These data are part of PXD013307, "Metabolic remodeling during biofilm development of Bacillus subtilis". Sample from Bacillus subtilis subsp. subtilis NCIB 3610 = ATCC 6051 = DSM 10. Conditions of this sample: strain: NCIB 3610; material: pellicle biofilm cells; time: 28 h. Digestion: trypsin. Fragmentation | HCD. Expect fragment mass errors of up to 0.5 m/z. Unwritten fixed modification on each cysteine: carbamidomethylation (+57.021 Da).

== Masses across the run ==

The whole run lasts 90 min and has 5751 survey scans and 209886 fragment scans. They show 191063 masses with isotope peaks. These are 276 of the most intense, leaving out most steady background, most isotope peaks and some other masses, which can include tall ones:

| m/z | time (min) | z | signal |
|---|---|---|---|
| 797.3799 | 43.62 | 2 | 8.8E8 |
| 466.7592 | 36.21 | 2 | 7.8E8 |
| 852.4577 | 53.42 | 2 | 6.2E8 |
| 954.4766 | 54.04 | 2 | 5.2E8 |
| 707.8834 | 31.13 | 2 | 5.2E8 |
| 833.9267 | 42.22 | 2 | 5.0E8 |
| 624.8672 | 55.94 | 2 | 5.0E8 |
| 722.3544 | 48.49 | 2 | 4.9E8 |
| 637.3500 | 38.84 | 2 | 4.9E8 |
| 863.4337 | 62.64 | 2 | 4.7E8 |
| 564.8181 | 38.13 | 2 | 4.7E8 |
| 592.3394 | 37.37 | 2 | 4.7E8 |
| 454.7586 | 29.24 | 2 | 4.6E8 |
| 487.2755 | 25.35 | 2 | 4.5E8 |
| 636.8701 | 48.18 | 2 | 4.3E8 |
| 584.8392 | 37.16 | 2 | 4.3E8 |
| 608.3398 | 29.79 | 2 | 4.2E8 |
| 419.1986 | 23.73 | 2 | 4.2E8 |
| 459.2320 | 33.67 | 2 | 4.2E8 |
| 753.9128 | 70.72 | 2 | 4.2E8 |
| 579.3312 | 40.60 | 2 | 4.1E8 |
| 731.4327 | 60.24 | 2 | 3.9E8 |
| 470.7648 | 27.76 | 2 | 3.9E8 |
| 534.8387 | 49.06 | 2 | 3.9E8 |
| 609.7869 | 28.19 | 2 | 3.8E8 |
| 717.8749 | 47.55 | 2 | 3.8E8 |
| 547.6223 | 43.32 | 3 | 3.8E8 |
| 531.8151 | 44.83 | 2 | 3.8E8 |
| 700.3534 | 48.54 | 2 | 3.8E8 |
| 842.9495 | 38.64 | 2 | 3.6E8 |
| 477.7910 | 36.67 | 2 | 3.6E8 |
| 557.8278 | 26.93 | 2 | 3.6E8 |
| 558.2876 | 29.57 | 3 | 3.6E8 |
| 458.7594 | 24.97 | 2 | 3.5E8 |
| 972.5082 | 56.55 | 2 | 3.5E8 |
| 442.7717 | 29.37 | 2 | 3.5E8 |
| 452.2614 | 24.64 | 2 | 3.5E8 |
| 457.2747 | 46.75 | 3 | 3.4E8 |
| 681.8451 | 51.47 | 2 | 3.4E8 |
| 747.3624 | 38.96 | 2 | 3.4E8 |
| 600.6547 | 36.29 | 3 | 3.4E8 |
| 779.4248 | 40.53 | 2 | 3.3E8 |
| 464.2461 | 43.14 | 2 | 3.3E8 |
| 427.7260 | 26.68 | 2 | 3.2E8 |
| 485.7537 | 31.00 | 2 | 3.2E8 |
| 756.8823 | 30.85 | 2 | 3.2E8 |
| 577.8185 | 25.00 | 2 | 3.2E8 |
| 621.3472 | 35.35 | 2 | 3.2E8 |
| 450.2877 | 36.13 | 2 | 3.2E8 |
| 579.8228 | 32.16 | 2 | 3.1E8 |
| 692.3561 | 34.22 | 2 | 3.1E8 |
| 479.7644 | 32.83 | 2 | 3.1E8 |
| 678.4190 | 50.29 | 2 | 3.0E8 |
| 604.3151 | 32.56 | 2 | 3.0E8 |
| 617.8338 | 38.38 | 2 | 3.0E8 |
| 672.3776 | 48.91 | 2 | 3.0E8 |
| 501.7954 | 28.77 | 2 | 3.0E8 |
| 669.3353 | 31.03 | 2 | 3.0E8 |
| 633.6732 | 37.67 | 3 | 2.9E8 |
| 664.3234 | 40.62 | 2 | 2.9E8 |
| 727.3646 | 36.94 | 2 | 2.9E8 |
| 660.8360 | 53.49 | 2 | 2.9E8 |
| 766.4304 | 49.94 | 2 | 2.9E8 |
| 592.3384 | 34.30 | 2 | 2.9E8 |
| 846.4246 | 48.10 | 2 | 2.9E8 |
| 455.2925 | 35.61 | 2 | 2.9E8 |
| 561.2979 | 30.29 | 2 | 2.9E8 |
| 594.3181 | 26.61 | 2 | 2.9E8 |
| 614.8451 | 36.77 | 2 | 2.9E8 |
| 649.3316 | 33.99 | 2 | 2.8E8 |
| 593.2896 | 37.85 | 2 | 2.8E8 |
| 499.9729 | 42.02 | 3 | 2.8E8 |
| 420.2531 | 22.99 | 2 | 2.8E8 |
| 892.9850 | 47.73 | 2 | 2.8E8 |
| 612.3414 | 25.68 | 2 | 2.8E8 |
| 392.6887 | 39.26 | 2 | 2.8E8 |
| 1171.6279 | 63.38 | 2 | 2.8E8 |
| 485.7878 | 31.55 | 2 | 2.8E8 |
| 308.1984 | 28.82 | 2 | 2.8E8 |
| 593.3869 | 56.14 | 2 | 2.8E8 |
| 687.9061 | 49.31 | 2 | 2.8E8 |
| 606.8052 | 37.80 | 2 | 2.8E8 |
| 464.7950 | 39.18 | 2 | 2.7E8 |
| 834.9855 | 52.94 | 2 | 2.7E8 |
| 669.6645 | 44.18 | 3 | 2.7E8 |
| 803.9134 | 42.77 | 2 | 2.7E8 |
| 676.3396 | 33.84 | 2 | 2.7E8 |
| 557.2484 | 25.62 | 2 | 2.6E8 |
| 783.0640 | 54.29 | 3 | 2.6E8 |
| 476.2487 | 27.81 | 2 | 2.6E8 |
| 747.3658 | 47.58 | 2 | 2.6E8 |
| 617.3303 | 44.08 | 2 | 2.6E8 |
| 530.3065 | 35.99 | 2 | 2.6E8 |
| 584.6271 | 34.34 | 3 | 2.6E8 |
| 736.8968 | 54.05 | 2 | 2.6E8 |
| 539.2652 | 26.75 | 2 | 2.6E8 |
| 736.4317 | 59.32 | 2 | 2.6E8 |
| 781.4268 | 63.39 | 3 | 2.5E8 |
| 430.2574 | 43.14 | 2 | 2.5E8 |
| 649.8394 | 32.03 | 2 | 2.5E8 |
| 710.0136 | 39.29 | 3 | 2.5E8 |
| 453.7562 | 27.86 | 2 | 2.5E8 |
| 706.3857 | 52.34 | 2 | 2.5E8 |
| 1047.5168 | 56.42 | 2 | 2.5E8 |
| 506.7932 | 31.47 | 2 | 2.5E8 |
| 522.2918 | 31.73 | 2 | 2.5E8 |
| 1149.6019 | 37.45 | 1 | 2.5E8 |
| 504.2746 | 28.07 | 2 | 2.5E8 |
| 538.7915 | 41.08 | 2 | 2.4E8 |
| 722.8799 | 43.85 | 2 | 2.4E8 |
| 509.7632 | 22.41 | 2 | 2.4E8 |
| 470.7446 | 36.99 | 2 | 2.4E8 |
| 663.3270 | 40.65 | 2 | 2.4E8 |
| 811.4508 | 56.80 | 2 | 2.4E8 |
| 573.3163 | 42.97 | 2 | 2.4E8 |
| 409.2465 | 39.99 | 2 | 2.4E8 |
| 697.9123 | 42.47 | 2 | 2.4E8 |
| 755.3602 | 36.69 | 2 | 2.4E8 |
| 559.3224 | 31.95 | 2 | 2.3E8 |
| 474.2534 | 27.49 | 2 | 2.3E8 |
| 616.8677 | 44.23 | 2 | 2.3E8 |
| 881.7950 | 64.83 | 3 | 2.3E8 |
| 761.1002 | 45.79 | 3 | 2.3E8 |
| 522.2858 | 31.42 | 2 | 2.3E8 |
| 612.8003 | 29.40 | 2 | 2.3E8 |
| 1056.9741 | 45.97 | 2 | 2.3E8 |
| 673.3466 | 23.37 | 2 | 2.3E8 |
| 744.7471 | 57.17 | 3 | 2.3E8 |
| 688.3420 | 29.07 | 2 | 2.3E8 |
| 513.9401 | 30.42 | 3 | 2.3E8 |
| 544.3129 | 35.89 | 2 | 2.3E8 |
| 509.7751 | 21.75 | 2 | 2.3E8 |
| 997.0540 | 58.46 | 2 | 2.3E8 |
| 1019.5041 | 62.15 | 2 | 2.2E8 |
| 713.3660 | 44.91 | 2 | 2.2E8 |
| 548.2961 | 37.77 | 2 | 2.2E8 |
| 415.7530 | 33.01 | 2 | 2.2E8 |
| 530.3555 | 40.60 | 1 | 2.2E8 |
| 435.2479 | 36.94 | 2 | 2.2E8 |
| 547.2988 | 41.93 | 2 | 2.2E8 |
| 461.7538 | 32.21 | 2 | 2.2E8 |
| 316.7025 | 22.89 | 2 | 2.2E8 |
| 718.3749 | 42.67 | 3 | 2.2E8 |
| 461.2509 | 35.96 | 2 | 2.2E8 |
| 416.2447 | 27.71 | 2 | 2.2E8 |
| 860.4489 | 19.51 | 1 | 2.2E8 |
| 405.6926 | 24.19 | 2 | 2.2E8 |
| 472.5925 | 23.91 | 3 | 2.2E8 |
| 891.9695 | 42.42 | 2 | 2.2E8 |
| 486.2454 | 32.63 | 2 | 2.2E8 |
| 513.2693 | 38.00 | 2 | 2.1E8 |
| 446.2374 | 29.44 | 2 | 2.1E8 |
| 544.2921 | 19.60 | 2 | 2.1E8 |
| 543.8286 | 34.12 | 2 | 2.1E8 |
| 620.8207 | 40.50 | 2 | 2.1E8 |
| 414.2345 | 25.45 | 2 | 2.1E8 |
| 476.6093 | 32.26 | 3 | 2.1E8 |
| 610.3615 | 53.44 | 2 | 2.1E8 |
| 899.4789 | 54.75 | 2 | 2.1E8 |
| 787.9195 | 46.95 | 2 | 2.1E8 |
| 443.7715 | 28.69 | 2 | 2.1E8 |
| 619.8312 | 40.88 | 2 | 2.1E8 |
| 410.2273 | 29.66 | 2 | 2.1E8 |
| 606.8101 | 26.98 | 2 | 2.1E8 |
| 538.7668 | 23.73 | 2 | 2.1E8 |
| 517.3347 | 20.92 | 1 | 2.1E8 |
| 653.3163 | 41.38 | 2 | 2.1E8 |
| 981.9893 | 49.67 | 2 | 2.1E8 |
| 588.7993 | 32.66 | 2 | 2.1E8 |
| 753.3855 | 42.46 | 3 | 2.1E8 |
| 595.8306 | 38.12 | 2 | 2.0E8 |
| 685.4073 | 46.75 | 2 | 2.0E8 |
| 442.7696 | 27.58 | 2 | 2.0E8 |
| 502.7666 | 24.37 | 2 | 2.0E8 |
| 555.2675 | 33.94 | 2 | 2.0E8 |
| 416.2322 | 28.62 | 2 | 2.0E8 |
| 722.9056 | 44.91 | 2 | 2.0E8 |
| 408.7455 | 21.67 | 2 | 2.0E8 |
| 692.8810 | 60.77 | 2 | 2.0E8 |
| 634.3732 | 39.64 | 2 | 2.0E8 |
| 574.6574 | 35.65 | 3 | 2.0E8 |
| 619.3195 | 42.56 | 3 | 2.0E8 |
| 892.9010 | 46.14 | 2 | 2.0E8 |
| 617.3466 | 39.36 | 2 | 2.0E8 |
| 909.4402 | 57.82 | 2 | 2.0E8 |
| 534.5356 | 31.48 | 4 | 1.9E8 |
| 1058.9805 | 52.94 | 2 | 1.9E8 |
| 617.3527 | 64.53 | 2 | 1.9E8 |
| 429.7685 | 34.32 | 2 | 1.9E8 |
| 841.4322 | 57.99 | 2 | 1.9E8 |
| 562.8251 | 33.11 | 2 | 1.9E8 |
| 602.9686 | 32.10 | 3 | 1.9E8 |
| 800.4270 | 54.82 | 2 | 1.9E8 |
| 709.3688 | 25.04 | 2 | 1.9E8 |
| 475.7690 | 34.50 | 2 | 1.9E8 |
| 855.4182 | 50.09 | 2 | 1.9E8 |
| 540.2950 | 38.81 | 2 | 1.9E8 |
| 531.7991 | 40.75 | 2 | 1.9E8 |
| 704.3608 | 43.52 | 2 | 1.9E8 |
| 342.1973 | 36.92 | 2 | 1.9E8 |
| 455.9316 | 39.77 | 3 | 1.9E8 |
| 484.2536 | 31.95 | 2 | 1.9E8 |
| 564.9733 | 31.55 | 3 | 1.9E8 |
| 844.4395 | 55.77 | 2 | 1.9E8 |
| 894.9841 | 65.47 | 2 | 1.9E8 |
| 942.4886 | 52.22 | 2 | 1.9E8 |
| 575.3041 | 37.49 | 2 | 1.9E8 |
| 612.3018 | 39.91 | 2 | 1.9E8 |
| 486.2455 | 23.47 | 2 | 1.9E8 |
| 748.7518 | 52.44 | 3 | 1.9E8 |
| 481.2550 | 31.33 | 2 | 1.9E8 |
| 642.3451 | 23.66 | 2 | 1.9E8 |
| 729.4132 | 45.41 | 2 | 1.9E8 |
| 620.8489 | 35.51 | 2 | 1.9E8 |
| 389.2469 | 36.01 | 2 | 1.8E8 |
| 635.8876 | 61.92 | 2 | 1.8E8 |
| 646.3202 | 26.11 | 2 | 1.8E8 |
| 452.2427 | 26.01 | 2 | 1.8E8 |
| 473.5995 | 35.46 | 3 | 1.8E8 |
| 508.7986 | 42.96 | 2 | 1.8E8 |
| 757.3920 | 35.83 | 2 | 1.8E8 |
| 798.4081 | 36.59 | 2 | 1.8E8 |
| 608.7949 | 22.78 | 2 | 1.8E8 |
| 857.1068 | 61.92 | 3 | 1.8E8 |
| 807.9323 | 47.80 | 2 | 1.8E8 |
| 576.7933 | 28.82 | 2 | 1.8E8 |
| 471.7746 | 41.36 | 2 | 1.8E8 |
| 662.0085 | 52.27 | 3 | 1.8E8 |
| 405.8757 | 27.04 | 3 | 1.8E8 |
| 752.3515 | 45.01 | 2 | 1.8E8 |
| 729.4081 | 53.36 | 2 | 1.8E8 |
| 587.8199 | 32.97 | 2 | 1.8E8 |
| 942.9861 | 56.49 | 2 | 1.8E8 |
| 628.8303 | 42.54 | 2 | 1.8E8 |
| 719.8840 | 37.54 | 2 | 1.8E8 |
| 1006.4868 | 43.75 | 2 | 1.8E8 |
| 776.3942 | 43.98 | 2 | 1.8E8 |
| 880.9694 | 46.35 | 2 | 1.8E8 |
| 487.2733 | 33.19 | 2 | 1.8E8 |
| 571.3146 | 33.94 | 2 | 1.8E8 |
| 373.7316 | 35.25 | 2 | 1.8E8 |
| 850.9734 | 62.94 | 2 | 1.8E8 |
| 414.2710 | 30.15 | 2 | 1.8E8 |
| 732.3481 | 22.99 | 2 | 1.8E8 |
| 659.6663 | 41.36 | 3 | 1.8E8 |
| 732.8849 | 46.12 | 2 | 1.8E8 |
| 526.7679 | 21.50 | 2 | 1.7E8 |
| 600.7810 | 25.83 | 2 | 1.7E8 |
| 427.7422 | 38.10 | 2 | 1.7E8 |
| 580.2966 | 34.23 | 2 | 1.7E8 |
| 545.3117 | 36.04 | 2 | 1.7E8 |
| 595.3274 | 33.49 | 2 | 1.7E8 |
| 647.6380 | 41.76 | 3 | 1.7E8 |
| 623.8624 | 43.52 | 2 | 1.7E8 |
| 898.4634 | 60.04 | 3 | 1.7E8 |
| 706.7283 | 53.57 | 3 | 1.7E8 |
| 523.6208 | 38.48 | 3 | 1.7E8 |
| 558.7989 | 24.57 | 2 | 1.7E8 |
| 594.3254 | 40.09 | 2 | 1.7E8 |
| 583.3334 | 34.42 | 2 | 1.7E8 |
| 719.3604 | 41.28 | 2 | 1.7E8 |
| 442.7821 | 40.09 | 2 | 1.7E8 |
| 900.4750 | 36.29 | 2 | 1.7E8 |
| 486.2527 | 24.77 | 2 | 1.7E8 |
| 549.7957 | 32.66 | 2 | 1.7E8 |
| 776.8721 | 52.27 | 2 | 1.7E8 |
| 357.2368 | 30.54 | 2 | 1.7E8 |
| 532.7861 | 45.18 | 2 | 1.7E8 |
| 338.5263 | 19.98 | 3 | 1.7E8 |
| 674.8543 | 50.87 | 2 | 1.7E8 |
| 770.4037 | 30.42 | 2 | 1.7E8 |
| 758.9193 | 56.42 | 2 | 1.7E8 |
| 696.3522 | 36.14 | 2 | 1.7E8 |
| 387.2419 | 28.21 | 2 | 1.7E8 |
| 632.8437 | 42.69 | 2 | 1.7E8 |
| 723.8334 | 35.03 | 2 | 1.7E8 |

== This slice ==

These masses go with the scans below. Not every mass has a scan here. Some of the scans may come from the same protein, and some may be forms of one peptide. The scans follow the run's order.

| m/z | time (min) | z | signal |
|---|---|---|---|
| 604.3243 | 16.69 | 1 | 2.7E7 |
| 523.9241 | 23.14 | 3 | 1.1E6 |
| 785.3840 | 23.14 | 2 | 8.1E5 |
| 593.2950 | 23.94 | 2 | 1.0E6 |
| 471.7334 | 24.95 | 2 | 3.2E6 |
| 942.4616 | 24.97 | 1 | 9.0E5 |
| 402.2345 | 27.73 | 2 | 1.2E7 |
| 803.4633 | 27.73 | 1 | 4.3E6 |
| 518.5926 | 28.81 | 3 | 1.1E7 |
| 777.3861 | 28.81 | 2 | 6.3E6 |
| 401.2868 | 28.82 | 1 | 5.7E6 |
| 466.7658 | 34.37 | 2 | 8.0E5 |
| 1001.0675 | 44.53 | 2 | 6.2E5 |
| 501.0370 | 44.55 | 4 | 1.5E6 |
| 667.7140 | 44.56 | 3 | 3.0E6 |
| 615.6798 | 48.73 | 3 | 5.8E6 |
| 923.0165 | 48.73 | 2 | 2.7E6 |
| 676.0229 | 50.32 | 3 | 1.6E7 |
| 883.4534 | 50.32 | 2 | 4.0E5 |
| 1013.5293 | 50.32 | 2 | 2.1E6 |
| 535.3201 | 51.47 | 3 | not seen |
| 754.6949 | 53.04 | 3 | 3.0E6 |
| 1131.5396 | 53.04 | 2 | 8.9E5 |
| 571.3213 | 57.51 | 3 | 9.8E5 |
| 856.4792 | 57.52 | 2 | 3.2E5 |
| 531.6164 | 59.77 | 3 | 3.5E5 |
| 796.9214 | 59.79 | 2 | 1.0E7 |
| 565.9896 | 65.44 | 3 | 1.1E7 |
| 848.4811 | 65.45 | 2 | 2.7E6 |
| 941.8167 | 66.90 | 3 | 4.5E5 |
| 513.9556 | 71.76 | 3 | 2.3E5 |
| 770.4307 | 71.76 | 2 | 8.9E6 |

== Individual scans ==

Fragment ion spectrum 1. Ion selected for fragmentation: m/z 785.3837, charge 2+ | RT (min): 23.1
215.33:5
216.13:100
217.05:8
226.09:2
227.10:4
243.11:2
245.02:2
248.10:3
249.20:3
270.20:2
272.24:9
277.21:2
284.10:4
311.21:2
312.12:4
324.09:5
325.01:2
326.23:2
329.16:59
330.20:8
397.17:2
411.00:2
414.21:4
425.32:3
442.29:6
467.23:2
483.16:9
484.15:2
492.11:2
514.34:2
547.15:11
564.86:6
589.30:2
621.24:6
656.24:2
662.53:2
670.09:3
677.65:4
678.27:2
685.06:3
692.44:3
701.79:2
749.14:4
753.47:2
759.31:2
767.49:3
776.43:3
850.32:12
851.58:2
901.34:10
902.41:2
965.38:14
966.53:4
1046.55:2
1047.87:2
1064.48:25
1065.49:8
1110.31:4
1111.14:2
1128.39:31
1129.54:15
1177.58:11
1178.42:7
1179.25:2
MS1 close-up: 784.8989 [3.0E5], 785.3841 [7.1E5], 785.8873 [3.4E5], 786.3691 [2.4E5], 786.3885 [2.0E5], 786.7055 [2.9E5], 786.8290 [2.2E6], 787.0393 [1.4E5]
Peptide: SQIIYDTSDM[+15.9949]KPR
Reliability: very high, 99%
Source protein: Nucleotide-binding protein YvcJ (yvcJ, O06973)
Ions assigned:
b2 216.13
y2 272.24
b3-NH3 312.12
b3 329.16
a4 414.21
b4-NH3 425.32
b4 442.29
y8^2 483.16
y4 547.15
y9^2 564.86
y10^2 621.24
p-H2O^2 776.43
y7 850.32
y8 965.38
y8+i 966.53
y9-H2O 1110.31
y9-H2O+i 1111.14
y9 1128.39
y9+i 1129.54

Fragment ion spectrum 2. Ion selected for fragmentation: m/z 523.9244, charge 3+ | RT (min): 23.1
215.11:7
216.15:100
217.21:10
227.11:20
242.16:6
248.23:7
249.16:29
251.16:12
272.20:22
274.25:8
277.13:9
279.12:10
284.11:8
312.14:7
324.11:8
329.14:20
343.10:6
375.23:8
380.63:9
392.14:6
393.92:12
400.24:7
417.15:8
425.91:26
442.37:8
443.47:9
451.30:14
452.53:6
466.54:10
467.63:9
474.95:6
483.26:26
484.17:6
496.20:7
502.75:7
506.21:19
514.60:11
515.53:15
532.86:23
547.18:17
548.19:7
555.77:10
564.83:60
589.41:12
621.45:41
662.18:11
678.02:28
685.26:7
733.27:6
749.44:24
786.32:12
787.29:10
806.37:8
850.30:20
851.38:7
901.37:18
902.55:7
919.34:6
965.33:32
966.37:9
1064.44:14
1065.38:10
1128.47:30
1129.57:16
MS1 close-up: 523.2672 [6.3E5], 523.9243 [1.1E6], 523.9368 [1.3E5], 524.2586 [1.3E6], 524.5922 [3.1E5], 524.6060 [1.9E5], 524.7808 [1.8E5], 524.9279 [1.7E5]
The same neutral mass as scan 1, in a different charge state and at about the same time. Shared peaks include that scan's y2, y4, y7, y8, y8^2, y9, y9^2 and y10^2.
Peptide: SQIIYDTSDM[+15.9949]KPR
Reliability: very high, 99%
Source protein: Nucleotide-binding protein YvcJ (yvcJ, O06973)
Ions assigned:
b2 216.15
y2 272.20
y4^2 274.25
b3-NH3 312.14
b3 329.14
y6^2 375.23
y3 400.24
y7^2 425.91
b4 442.37
y8^2 483.26
y4 547.18
y4+i 548.19
y9^2 564.83
y10^2 621.45
y5 662.18
y11^2 678.02
y6 749.44
y7 850.30
y7+i 851.38
y8 965.33
y8+i 966.37
y9 1128.47
y9+i 1129.57

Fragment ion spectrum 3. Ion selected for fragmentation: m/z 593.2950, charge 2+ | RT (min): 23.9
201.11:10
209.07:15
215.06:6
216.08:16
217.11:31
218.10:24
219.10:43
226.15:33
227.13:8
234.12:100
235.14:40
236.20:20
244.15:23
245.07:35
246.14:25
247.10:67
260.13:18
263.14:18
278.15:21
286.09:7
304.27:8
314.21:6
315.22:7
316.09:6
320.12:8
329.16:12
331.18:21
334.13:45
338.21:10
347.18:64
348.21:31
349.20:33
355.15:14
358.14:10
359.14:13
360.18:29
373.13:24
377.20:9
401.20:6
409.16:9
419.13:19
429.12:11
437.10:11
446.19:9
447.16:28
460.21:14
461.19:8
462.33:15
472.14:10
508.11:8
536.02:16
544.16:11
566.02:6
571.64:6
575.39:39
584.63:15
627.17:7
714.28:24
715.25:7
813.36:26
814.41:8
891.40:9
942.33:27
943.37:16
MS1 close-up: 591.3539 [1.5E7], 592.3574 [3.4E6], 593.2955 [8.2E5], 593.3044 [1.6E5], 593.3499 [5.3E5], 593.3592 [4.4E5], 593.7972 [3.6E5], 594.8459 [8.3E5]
Peptide: DKEVSSYVMK
Reliability: very high, 99%
Source protein: Nucleotide-binding protein YvcJ (yvcJ, O06973)
Ions assigned:
a2 216.08
b2-H2O 226.15
b2 244.15
y2-H2O 260.13
y2 278.15
y5^2 314.21
b3-H2O 355.15
y3-H2O 359.14
y3-NH3 360.18
b3 373.13
y3 377.20
b4 472.14
y9^2 536.02
y5 627.17
y6 714.28
y6+i 715.25
y7 813.36
y7+i 814.41
b8-NH3 891.40
y8 942.33
y8+i 943.37

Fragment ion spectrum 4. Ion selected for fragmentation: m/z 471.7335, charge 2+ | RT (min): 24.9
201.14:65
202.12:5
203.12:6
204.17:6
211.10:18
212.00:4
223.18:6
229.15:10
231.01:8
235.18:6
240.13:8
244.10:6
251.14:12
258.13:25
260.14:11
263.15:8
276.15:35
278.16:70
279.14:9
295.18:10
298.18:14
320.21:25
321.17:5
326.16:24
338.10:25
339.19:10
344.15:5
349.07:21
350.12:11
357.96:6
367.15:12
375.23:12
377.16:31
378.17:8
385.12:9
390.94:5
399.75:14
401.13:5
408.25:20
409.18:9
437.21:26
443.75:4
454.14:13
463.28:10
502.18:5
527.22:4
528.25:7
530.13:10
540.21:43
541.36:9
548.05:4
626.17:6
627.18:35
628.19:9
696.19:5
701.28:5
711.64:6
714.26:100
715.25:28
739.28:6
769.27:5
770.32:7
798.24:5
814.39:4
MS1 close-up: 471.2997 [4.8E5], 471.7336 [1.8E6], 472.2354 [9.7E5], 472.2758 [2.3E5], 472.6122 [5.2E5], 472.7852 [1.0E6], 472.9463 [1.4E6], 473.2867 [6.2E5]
Against scan 3, this peptide measures about 243.12 Da lighter. Shared peaks include that scan's y2, y3, y5 and y6. Moved by the same mass: that scan's b4 to 229.15 (b2 here).
Peptide: EVSSYVMK
Reliability: very high, 99%
Source protein: Nucleotide-binding protein YvcJ (yvcJ, O06973)
Ions assigned:
a2 201.14
b2-H2O 211.10
b2 229.15
y2-H2O 260.14
y2 278.16
y3 377.16
y3+i 378.17
b4-H2O 385.12
y4 540.21
y4+i 541.36
y5 627.18
y5+i 628.19
y6-H2O 696.19
y6 714.26
y6+i 715.25

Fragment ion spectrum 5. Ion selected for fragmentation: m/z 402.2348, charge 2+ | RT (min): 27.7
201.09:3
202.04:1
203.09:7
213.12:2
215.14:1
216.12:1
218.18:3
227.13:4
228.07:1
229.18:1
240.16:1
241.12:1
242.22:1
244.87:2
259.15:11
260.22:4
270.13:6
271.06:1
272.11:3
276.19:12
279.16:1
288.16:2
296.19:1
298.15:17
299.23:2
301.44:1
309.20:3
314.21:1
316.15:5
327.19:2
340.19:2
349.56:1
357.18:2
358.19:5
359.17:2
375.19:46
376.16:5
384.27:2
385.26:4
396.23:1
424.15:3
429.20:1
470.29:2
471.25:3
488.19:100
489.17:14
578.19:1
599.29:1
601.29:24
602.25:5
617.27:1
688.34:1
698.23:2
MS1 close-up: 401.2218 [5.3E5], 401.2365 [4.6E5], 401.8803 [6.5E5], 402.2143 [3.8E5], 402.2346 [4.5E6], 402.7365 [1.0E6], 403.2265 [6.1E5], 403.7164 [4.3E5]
Peptide: DSILVTR
Reliability: very high, 99%
Source protein: Nucleotide-binding protein YvcJ (yvcJ, O06973)
Ions assigned:
b2 203.09
y2-NH3 259.15
y2 276.19
a3 288.16
b3-H2O 298.15
b3 316.15
y3-NH3 358.19
y3-NH3+i 359.17
y3 375.19
y3+i 376.16
y4-H2O 470.29
y4-NH3 471.25
y4 488.19
y4+i 489.17
y5 601.29
y5+i 602.25

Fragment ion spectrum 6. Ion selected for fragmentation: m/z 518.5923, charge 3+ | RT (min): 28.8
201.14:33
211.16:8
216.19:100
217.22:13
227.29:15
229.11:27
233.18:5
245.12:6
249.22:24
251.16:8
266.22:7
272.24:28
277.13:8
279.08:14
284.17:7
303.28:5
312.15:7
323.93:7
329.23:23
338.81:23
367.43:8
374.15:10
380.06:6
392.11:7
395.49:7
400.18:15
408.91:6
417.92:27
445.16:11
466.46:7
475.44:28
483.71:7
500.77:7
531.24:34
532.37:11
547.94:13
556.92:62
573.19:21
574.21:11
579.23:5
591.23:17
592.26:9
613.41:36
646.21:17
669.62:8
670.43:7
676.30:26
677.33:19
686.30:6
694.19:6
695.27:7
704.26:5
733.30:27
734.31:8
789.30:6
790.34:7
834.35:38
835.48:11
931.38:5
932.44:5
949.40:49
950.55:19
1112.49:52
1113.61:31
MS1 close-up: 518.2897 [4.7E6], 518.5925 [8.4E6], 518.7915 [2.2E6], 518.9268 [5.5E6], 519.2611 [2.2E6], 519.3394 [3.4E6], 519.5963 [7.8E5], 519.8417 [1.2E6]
Compared with scan 2, the neutral mass is about 16.00 Da lighter. Recurring here: that scan's b2, b3, y2 and y3. Moved by the same mass, divided by the ion's charge: scan 2's y4 to 531.24, y4^2 to 266.22, y5 to 646.21, y6 to 733.30, y6^2 to 367.43.
Peptide: SQIIYDTSDMKPR
Reliability: very high, 99%
Source protein: Nucleotide-binding protein YvcJ (yvcJ, O06973)
Ions assigned:
b2 216.19
y4^2 266.22
y2 272.24
y7^3 279.08
b3-NH3 312.15
b3 329.23
y6^2 367.43
y3 400.18
y7^2 417.92
y8^2 475.44
y4 531.24
y4+i 532.37
y9-H2O^2 547.94
y9^2 556.92
y10^2 613.41
y5 646.21
y6 733.30
y6+i 734.31
y7 834.35
y7+i 835.48
y8-H2O 931.38
y8 949.40
y8+i 950.55
y9 1112.49
y9+i 1113.61

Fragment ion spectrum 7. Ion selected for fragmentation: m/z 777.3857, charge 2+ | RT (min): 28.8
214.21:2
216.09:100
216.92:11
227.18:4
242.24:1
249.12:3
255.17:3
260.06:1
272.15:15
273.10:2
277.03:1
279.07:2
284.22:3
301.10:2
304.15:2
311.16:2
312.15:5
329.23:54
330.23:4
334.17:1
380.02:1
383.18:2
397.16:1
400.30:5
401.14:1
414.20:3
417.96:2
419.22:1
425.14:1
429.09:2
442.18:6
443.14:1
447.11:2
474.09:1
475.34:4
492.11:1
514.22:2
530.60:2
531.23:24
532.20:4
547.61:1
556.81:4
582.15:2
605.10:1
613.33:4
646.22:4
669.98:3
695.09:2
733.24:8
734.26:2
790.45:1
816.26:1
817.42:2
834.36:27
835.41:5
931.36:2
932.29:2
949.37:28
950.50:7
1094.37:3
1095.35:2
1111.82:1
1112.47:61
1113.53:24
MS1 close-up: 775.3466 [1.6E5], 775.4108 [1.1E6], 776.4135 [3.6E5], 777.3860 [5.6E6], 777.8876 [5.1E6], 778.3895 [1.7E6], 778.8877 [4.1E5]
The same neutral mass as scan 6, at another charge and at about the same time. The peaks in common include that scan's y5, y6, y7, y8, y8^2, y9, y9^2 and y10^2.
Peptide: SQIIYDTSDMKPR
Reliability: very high, 99%
Source protein: Nucleotide-binding protein YvcJ (yvcJ, O06973)
Ions assigned:
b2 216.09
y2-NH3 255.17
y2 272.15
b3-NH3 312.15
b3 329.23
y3 400.30
y3+i 401.14
a4 414.20
b4 442.18
b4+i 443.14
y8^2 475.34
y4-NH3 514.22
y4 531.23
y4+i 532.20
y9^2 556.81
y10^2 613.33
y5 646.22
y11^2 669.98
y6 733.24
y6+i 734.26
y7 834.36
y7+i 835.41
y8 949.37
y8+i 950.50
y9-H2O 1094.37
y9 1112.47
y9+i 1113.53

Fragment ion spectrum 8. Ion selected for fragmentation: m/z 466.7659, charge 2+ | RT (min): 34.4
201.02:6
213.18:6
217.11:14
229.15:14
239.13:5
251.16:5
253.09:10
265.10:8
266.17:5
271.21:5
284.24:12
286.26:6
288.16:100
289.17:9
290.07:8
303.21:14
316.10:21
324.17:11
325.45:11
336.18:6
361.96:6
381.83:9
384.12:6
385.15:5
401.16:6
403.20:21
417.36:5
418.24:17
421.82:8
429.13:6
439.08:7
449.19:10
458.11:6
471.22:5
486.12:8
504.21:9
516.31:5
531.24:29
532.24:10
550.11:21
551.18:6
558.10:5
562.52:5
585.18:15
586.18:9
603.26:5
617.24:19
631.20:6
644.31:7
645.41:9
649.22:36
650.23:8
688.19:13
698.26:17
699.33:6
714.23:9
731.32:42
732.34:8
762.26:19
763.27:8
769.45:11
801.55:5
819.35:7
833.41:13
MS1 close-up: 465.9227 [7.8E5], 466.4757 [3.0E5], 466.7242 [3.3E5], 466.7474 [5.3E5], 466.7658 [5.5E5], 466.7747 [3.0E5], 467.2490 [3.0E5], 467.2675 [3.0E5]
Peptide: VALVM[+15.9949]DLR
Reliability: very high, 99%
Source protein: Nucleotide-binding protein YvcJ (yvcJ, O06973)
Ions assigned:
y2-NH3 271.21
b3 284.24
y2 288.16
y5^2 325.45
y6^2 381.83
y3 403.20
y4 550.11
y4+i 551.18
y5-H2O 631.20
b6 645.41
y5 649.22
y5+i 650.23
y6 762.26
y6+i 763.27
y7 833.41

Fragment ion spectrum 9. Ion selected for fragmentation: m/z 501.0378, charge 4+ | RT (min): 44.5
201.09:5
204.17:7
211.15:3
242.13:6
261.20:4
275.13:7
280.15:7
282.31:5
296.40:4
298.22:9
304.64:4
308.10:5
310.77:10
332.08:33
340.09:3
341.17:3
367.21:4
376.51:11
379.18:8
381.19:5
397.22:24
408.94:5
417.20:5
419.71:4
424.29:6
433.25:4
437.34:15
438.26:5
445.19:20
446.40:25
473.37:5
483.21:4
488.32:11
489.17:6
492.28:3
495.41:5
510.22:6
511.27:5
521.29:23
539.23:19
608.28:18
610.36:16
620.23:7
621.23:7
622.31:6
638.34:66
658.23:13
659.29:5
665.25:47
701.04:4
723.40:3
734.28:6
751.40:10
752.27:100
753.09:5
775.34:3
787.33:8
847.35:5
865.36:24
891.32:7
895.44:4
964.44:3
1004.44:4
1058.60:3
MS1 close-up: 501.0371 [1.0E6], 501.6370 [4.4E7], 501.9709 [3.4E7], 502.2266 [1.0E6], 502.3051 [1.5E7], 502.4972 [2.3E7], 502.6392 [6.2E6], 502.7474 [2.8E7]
Peptide: RSHPLAATGLPLEGIALER
Reliability: very high, 99%
Source protein: Nucleotide-binding protein YvcJ (yvcJ, O06973)
Ions assigned:
b6^2 332.08
b3 381.19
y3 417.20
b9-H2O^2 437.34
b9^2 446.40
y4 488.32
b12^2 608.28
y6 658.23
y6+i 659.29
b14^2 701.04
y7 787.33
b9 891.32
b10 1004.44

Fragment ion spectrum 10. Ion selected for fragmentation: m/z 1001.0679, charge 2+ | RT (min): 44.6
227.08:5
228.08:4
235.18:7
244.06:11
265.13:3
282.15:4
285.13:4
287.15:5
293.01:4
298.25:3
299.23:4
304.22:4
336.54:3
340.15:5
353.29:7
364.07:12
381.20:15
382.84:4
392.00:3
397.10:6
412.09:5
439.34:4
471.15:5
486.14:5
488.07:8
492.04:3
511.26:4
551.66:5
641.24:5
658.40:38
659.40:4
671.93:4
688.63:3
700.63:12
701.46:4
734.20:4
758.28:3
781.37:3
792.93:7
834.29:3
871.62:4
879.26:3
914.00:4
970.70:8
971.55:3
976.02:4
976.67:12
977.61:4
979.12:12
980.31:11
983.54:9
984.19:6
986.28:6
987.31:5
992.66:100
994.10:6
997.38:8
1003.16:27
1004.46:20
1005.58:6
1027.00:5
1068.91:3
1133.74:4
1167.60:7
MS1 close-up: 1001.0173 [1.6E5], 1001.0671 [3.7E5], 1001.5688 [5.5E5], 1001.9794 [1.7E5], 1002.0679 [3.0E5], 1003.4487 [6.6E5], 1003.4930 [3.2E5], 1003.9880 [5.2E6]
Same neutral mass as scan 9, in a different charge state and at about the same time. Recurring here: scan 9's b3, b10, y4 and y6.
Peptide: RSHPLAATGLPLEGIALER
Reliability: very high, 99%
Source protein: Nucleotide-binding protein YvcJ (yvcJ, O06973)
Ions assigned:
b2-NH3 227.08
b2 244.06
y2-NH3 287.15
y2 304.22
b3-NH3 364.07
b3 381.20
y4-NH3 471.15
y4 488.07
y6-NH3 641.24
y6 658.40
y6+i 659.40
b8 834.29
y9 997.38
b10 1004.46
b10+i 1005.58
y11 1167.60

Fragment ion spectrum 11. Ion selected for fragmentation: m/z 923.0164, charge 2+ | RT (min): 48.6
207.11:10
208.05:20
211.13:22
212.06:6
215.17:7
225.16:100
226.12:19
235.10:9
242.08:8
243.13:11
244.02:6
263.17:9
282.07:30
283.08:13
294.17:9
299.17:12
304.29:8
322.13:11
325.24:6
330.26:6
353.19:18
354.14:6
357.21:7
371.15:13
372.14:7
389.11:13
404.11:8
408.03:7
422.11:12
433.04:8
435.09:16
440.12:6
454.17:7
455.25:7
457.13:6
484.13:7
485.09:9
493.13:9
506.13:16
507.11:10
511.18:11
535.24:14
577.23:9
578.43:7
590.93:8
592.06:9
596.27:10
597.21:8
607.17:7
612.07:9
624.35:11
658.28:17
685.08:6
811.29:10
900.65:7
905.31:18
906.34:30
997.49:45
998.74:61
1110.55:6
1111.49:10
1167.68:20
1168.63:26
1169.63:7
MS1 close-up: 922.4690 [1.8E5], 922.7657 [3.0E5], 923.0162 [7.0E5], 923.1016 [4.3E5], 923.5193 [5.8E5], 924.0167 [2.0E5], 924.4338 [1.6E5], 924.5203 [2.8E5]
Relative to scan 10, this peptide measures about 156.10 Da lighter. Recurring here: scan 10's y6, y9 and y11. Moved by the same mass: that scan's b3 to 225.16 (b2 here).
Peptide: SHPLAATGLPLEGIALER
Reliability: very high, 99%
Source protein: Nucleotide-binding protein YvcJ (yvcJ, O06973)
Ions assigned:
b2-H2O 207.11
b2 225.16
a3 294.17
b3 322.13
b4 435.09
b5 506.13
b6 577.23
y6 658.28
y8 900.65
y9 997.49
y10 1110.55
y11 1167.68

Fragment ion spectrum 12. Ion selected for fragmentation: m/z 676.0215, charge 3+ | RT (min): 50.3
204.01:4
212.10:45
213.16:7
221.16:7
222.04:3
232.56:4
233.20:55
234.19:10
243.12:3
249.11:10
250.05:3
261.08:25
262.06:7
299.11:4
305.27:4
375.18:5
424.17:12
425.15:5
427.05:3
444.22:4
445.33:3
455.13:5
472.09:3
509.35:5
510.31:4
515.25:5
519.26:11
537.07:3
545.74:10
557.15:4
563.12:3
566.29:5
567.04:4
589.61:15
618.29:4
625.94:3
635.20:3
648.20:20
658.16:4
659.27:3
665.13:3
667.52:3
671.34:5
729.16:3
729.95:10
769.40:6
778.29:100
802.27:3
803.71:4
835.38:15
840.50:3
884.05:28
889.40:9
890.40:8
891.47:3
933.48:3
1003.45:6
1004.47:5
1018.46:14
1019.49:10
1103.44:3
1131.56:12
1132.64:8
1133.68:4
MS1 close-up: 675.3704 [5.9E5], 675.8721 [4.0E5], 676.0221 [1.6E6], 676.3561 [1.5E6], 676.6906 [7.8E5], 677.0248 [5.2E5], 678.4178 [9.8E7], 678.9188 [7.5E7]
Peptide: FLPNPYYIESMRPLTGK
Reliability: very high, 99%
Source protein: Nucleotide-binding protein YvcJ (yvcJ, O06973)
Ions assigned:
y2 204.01
a2 233.20
b2-H2O 243.12
b2 261.08
y3 305.27
b4-NH3 455.13
b4 472.09
y5 515.25
y13^3 519.26
y10^2 566.29
y15^3 589.61
y11^2 648.20
y6 671.34
y13^2 778.29
y7 802.27
y14^2 835.38
y8 889.40
y9 1018.46
y9+i 1019.49
y10 1131.56
y10+i 1132.64

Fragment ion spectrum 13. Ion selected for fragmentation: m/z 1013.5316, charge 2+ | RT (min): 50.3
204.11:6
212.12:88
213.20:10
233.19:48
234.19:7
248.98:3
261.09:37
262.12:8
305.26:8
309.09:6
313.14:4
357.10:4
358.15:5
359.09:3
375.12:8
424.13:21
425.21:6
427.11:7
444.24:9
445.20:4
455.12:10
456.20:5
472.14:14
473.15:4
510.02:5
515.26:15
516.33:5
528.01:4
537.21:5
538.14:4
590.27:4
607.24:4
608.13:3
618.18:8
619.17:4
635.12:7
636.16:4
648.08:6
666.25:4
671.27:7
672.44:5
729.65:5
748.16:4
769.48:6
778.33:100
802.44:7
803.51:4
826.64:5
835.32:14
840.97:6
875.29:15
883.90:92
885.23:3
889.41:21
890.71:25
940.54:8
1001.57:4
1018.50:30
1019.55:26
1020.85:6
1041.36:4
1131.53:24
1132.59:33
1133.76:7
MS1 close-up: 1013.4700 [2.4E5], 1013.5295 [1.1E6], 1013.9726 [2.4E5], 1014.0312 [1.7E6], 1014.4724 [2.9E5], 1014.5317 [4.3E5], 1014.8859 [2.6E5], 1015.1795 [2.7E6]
Same neutral mass as scan 12, in a different charge state and at about the same time. The peaks in common include that scan's y5, y6, y7, y8, y9, y10, y13^2 and y14^2.
Peptide: FLPNPYYIESMRPLTGK
Reliability: very high, 99%
Source protein: Nucleotide-binding protein YvcJ (yvcJ, O06973)
Ions assigned:
y2 204.11
a2 233.19
b2 261.09
y3 305.26
b3 358.15
a4 444.24
b4-NH3 455.12
b4 472.14
b4+i 473.15
y5 515.26
y5+i 516.33
y6 671.27
y13^2 778.33
y7 802.44
y7+i 803.51
y14^2 835.32
y15^2 883.90
y8 889.41
y9 1018.50
y10 1131.53

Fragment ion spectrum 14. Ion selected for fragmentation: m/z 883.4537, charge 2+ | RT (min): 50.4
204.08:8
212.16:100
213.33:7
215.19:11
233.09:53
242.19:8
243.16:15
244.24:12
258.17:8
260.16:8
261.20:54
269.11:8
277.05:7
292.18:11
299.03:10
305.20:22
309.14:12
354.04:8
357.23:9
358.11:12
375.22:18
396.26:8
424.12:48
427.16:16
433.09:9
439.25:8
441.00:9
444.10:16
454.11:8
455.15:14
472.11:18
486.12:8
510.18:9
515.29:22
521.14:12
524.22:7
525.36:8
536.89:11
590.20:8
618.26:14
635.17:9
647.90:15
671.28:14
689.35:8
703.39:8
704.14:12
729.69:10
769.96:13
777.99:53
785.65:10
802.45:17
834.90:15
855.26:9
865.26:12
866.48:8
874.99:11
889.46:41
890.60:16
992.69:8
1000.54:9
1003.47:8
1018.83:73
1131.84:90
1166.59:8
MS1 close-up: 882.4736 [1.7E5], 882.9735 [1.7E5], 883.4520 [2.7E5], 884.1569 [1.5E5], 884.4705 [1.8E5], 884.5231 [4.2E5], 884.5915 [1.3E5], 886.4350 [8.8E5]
Relative to scan 12, this peptide measures about 260.15 Da lighter. The two peak together, so the shorter may have broken off the longer in the ion source. Recurring here: scan 12's y5, y6, y7, y8, y10, y11^2, y13^2 and y14^2. Shifted by that mass: scan 12's b4 to 212.16 (b2 here).
Peptide: PNPYYIESMRPLTGK
Reliability: very high, 99%
Source protein: Nucleotide-binding protein YvcJ (yvcJ, O06973)
Ions assigned:
y2 204.08
b2 212.16
b3-NH3 292.18
y3 305.20
b3 309.14
b4-H2O 454.11
b4-NH3 455.15
b4 472.11
y5 515.29
b5-NH3 618.26
b5 635.17
y11^2 647.90
y6 671.28
y13^2 777.99
y7 802.45
y14^2 834.90
y8 889.46
y8+i 890.60
y9-H2O 1000.54
y10 1131.84

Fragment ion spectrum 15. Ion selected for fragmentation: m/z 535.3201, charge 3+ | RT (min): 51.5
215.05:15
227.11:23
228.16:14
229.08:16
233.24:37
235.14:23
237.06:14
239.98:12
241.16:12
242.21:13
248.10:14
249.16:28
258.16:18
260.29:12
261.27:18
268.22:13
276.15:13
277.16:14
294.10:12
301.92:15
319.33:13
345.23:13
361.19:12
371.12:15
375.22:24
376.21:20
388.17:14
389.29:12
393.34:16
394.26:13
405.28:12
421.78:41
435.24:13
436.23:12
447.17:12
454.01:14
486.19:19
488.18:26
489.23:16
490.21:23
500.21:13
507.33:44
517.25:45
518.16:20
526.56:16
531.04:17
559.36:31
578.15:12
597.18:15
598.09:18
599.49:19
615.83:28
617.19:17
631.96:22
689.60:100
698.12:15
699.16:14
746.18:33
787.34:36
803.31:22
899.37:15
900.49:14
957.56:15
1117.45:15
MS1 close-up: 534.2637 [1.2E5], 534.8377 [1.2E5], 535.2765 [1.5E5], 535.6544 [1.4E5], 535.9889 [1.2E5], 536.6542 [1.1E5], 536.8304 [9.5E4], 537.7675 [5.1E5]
Relative to scan 5, the neutral mass is about 800.48 Da heavier. The peaks in common include that scan's y2, y3 and y4.
Peptide: ILFLDAKDSILVTR
Reliability: very high, 99%
Source protein: Nucleotide-binding protein YvcJ (yvcJ, O06973)
Ions assigned:
b2 227.11
y2 276.15
y3 375.22
y4 488.18
y10^2 559.36
y11^2 or b11^2 615.83
y12^2 689.60
y13^2 746.18
y7 803.31
y10 1117.45

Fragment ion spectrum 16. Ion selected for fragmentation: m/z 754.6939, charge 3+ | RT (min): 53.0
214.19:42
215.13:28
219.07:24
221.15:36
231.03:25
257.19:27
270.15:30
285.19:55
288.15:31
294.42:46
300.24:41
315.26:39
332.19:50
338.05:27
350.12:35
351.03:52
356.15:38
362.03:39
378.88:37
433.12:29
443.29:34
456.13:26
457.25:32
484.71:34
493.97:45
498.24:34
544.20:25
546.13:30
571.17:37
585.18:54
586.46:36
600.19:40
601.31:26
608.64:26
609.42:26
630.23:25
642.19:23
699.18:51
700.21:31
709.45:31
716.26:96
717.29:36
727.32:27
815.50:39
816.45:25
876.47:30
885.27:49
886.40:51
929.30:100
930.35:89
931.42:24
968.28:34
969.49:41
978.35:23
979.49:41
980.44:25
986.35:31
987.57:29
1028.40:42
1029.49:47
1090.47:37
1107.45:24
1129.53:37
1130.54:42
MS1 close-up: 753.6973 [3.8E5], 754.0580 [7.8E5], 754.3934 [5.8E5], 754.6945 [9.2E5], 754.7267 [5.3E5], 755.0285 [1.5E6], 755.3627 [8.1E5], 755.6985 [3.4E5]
Peptide: HFATNQGETFTVNVMSFGFK
Reliability: very high, 99%
Source protein: Nucleotide-binding protein YvcJ (yvcJ, O06973)
Ions assigned:
b3-H2O 338.05
b6^2 350.12
y3 351.03
b3 356.15
b8^2 443.29
y4 498.24
b5 571.17
y5 585.18
b11-H2O^2 608.64
y11-NH3^2 or y11-H2O^2 630.23
b6 699.18
y6 716.26
y6+i 717.29
b8 885.27
y8 929.30
b9-H2O 968.28
b9 986.35
y9 1028.40
y10 1129.53

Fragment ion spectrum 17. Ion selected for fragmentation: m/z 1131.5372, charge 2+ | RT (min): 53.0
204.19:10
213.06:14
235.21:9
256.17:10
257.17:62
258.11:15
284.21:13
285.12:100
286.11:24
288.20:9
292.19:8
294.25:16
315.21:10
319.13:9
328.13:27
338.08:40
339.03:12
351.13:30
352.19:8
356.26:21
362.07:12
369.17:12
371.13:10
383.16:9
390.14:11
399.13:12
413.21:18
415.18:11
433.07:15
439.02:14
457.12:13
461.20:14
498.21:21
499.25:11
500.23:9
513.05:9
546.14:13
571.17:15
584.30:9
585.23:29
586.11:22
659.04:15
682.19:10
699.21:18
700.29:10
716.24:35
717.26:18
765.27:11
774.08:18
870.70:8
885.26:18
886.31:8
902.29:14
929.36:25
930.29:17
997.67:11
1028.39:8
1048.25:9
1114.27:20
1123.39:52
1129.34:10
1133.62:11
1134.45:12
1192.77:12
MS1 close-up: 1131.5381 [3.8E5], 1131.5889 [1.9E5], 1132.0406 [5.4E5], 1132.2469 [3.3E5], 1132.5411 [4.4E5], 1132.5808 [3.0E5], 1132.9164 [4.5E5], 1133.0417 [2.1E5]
The same neutral mass as scan 16, at another charge and at about the same time. Shared peaks include that scan's b6, b8, y3, y4, y5, y6, y8 and y9.
Peptide: HFATNQGETFTVNVMSFGFK
Reliability: very high, 99%
Source protein: Nucleotide-binding protein YvcJ (yvcJ, O06973)
Ions assigned:
a2 257.17
b2 285.12
y2 294.25
a3 328.13
b3-H2O 338.08
y3 351.13
y3+i 352.19
b4 457.12
y4 498.21
b5 571.17
y5 585.23
b6-NH3 682.19
b6 699.21
b6+i 700.29
y6 716.24
y6+i 717.26
b8 885.26
b8+i 886.31
y8 929.36
y8+i 930.29
y9 1028.39
p-NH3^2 1123.39

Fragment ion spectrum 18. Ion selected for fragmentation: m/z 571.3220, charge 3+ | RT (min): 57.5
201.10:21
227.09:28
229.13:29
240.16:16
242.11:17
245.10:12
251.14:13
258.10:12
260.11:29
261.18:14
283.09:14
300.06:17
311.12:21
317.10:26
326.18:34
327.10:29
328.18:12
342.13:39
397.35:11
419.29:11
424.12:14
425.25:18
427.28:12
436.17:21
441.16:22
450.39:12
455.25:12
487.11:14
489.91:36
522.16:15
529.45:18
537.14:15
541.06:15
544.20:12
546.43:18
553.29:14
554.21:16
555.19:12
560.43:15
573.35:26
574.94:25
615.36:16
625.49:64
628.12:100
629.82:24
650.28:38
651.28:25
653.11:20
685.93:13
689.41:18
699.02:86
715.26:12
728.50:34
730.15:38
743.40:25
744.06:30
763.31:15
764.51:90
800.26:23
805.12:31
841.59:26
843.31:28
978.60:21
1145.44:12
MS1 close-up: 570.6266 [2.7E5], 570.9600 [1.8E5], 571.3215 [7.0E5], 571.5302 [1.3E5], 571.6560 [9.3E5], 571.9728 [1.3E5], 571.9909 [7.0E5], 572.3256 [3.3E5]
Peptide: LIDLLSFM[+15.9949]LPSYKR
Reliability: high, 90%
Source protein: Nucleotide-binding protein YvcJ (yvcJ, O06973)
Ions assigned:
b2 227.09
b3 342.13
b4 455.25
y8^2 529.45
y4 553.29
y5 650.28
y11^2 685.93
y12^2 743.40
y6 763.31
y13^2 800.26

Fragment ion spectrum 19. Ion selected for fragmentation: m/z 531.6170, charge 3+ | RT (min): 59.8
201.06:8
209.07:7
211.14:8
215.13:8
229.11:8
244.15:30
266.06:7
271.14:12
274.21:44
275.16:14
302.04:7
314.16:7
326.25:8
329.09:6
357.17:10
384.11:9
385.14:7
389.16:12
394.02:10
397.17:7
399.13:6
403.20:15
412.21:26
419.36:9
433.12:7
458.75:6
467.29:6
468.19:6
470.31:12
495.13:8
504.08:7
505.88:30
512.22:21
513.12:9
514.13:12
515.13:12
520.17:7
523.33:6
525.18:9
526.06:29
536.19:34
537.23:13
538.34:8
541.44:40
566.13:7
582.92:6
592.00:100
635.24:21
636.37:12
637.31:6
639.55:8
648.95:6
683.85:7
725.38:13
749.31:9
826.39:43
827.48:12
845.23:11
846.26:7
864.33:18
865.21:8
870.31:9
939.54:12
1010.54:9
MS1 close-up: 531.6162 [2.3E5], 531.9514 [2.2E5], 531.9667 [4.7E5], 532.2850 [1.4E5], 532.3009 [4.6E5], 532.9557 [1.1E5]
Peptide: YGIPIDADLVFDVR
Reliability: very high, 99%
Source protein: Nucleotide-binding protein YvcJ (yvcJ, O06973)
Ions assigned:
y2 274.21
y3 389.16
a4 403.20
y8-H2O^2 458.75
b10-H2O^2 520.17
y9^2 525.18
y4 536.19
y4+i 537.23
y5 635.24
b8 845.23
b8+i 846.26

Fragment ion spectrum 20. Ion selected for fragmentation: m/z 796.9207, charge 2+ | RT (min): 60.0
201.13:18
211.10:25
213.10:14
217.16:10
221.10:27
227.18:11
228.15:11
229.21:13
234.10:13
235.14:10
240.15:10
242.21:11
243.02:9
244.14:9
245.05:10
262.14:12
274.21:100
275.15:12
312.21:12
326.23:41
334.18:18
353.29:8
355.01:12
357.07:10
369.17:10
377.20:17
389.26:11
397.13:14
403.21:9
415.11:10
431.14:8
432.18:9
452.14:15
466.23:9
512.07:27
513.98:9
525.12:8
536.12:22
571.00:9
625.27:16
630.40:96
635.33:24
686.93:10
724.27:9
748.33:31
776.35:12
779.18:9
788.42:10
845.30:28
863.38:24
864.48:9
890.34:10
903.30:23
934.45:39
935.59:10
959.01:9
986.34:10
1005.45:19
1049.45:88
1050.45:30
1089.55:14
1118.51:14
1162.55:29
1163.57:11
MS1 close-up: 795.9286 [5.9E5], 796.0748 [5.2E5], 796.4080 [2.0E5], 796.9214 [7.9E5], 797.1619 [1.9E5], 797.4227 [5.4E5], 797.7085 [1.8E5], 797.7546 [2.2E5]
The same neutral mass as scan 19, in a different charge state and at about the same time. Recurring here: that scan's b8, y2, y3, y4 and y5.
Peptide: YGIPIDADLVFDVR
Reliability: very high, 99%
Source protein: Nucleotide-binding protein YvcJ (yvcJ, O06973)
Ions assigned:
b2 221.10
y2 274.21
b3 334.18
y3 389.26
a4 403.21
b4 431.14
y7^2 432.18
y4 536.12
y11^2 630.40
y5 635.33
y12^2 686.93
y6 748.33
b8 845.30
y7 863.38
y7+i 864.48
y8 934.45
y8+i 935.59
y9 1049.45
y9+i 1050.45
y10 1162.55
y10+i 1163.57

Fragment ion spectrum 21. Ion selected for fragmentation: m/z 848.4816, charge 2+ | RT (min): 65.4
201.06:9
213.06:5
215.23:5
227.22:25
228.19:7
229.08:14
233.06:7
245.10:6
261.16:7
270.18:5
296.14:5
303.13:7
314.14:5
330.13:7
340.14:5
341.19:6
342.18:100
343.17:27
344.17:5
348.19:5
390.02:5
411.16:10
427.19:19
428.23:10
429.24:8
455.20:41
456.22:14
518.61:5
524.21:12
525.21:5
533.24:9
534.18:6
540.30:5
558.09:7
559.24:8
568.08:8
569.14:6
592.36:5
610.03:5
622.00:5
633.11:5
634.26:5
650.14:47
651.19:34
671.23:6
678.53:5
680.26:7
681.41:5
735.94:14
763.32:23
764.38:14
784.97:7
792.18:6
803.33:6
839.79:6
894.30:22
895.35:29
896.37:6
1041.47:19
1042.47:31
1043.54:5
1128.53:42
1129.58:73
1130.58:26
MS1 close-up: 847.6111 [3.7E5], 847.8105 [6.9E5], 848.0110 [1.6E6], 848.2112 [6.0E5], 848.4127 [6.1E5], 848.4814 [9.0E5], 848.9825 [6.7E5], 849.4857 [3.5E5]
Compared with scan 18, this peptide measures about 16.00 Da lighter. Recurring here: scan 18's b2, b3, b4, y5 and y6.
Peptide: LIDLLSFMLPSYKR
Reliability: very high, 99%
Source protein: Nucleotide-binding protein YvcJ (yvcJ, O06973)
Ions assigned:
b2 227.22
y2 303.13
a3 314.14
b3 342.18
a4 427.19
b4 455.20
b4+i 456.22
a5 540.30
b5 568.08
y5 650.14
y6 763.32
y6+i 764.38
y7 894.30
y8 1041.47
y9 1128.53

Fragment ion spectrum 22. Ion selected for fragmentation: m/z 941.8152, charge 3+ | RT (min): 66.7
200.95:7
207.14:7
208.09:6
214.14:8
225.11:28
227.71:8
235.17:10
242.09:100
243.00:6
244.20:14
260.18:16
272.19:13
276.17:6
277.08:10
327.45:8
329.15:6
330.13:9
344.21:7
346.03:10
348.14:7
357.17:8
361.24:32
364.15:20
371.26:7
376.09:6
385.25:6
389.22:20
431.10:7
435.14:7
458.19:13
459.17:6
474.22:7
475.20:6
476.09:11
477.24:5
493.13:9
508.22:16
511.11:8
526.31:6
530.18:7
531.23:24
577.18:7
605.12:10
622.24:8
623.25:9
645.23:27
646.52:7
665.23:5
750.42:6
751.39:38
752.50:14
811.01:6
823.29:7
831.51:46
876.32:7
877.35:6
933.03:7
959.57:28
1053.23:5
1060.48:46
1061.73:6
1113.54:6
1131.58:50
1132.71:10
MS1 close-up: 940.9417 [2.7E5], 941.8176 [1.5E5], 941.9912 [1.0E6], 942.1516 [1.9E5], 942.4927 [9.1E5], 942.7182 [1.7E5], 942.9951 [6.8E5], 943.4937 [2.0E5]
Peptide: TVAIQSFEDLGYFCVDNLPPSLLPK
Reliability: high, 90%
Source protein: Nucleotide-binding protein YvcJ (yvcJ, O06973)
Ions assigned:
y2 244.20
b3 272.19
b4 385.25
y13^2 750.42
y7 751.39
y7+i 752.50
y14^2 831.51
b8 876.32

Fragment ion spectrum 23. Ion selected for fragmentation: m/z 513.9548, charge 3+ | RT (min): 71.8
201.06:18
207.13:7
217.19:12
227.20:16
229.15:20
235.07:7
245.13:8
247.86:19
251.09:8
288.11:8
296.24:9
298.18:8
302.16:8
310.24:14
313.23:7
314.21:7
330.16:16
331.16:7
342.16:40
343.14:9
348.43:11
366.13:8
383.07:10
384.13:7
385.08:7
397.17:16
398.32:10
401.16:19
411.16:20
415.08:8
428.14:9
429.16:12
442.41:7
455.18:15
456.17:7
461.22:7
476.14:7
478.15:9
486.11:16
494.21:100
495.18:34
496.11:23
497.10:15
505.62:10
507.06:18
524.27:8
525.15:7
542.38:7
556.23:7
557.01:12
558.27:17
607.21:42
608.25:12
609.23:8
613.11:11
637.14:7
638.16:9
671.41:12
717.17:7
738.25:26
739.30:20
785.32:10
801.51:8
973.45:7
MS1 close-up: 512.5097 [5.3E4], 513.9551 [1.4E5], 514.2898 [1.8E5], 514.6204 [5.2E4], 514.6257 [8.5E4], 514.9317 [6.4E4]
Against scan 21, this peptide measures about 156.11 Da lighter. Shared peaks include scan 21's b2, b3 and b4. Moved by the same mass: that scan's y5 to 494.21 (y4 here), y6 to 607.21 (y5 here), y7 to 738.25 (y6 here).
Peptide: LIDLLSFMLPSYK
Reliability: very high, 99%
Source protein: Nucleotide-binding protein YvcJ (yvcJ, O06973)
Ions assigned:
b2 227.20
y4^2 247.86
y2 310.24
a3 314.21
b3 342.16
y3 397.17
b4 455.18
y4-H2O 476.14
y4 494.21
y4+i 495.18
b9^2 524.27
y5 607.21
y5+i 608.25
y6 738.25

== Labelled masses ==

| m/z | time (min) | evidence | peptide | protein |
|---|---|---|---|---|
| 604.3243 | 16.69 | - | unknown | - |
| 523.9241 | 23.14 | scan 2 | SQIIYDTSDM[+15.9949]KPR | yvcJ |
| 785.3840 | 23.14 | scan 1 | SQIIYDTSDM[+15.9949]KPR | yvcJ |
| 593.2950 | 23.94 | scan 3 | DKEVSSYVMK | yvcJ |
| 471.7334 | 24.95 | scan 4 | EVSSYVMK | yvcJ |
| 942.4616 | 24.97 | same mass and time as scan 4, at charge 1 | EVSSYVMK | yvcJ |
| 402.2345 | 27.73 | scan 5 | DSILVTR | yvcJ |
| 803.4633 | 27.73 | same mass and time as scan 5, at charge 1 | DSILVTR | yvcJ |
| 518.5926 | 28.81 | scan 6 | SQIIYDTSDMKPR | yvcJ |
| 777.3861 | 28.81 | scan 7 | SQIIYDTSDMKPR | yvcJ |
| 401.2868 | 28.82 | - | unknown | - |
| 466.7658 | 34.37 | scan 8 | VALVM[+15.9949]DLR | yvcJ |
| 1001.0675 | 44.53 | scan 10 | RSHPLAATGLPLEGIALER | yvcJ |
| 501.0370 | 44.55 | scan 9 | RSHPLAATGLPLEGIALER | yvcJ |
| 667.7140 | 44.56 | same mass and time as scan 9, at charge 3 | RSHPLAATGLPLEGIALER | yvcJ |
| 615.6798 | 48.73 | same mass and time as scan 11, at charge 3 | SHPLAATGLPLEGIALER | yvcJ |
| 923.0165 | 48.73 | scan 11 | SHPLAATGLPLEGIALER | yvcJ |
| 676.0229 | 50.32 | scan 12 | FLPNPYYIESMRPLTGK | yvcJ |
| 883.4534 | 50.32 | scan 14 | PNPYYIESMRPLTGK | yvcJ |
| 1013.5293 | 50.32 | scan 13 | FLPNPYYIESMRPLTGK | yvcJ |
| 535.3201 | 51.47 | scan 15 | ILFLDAKDSILVTR | yvcJ |
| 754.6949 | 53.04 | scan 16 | HFATNQGETFTVNVMSFGFK | yvcJ |
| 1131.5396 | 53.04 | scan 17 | HFATNQGETFTVNVMSFGFK | yvcJ |
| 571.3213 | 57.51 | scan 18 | LIDLLSFM[+15.9949]LPSYKR | yvcJ |
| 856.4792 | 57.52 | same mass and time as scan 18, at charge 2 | LIDLLSFM[+15.9949]LPSYKR | yvcJ |
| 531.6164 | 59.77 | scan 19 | YGIPIDADLVFDVR | yvcJ |
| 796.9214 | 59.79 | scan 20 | YGIPIDADLVFDVR | yvcJ |
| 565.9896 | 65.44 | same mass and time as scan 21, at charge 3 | LIDLLSFMLPSYKR | yvcJ |
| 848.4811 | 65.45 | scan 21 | LIDLLSFMLPSYKR | yvcJ |
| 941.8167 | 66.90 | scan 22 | TVAIQSFEDLGYFCVDNLPPSLLPK | yvcJ |
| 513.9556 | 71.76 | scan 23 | LIDLLSFMLPSYK | yvcJ |
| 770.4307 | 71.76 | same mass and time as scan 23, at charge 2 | LIDLLSFMLPSYK | yvcJ |

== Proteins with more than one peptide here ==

- Scans 1, 2, 3, 4, 5, 6, 7, 8, 9, 10, 11, 12, 13, 14, 15, 16, 17, 18, 19, 20, 21, 22 and 23: 15 peptides of Nucleotide-binding protein YvcJ (yvcJ, O06973). These scans cover residues 23-47, 62-69, 94-107, 113-131, 141-153, 162-222 and 233-246 of its 295 residues.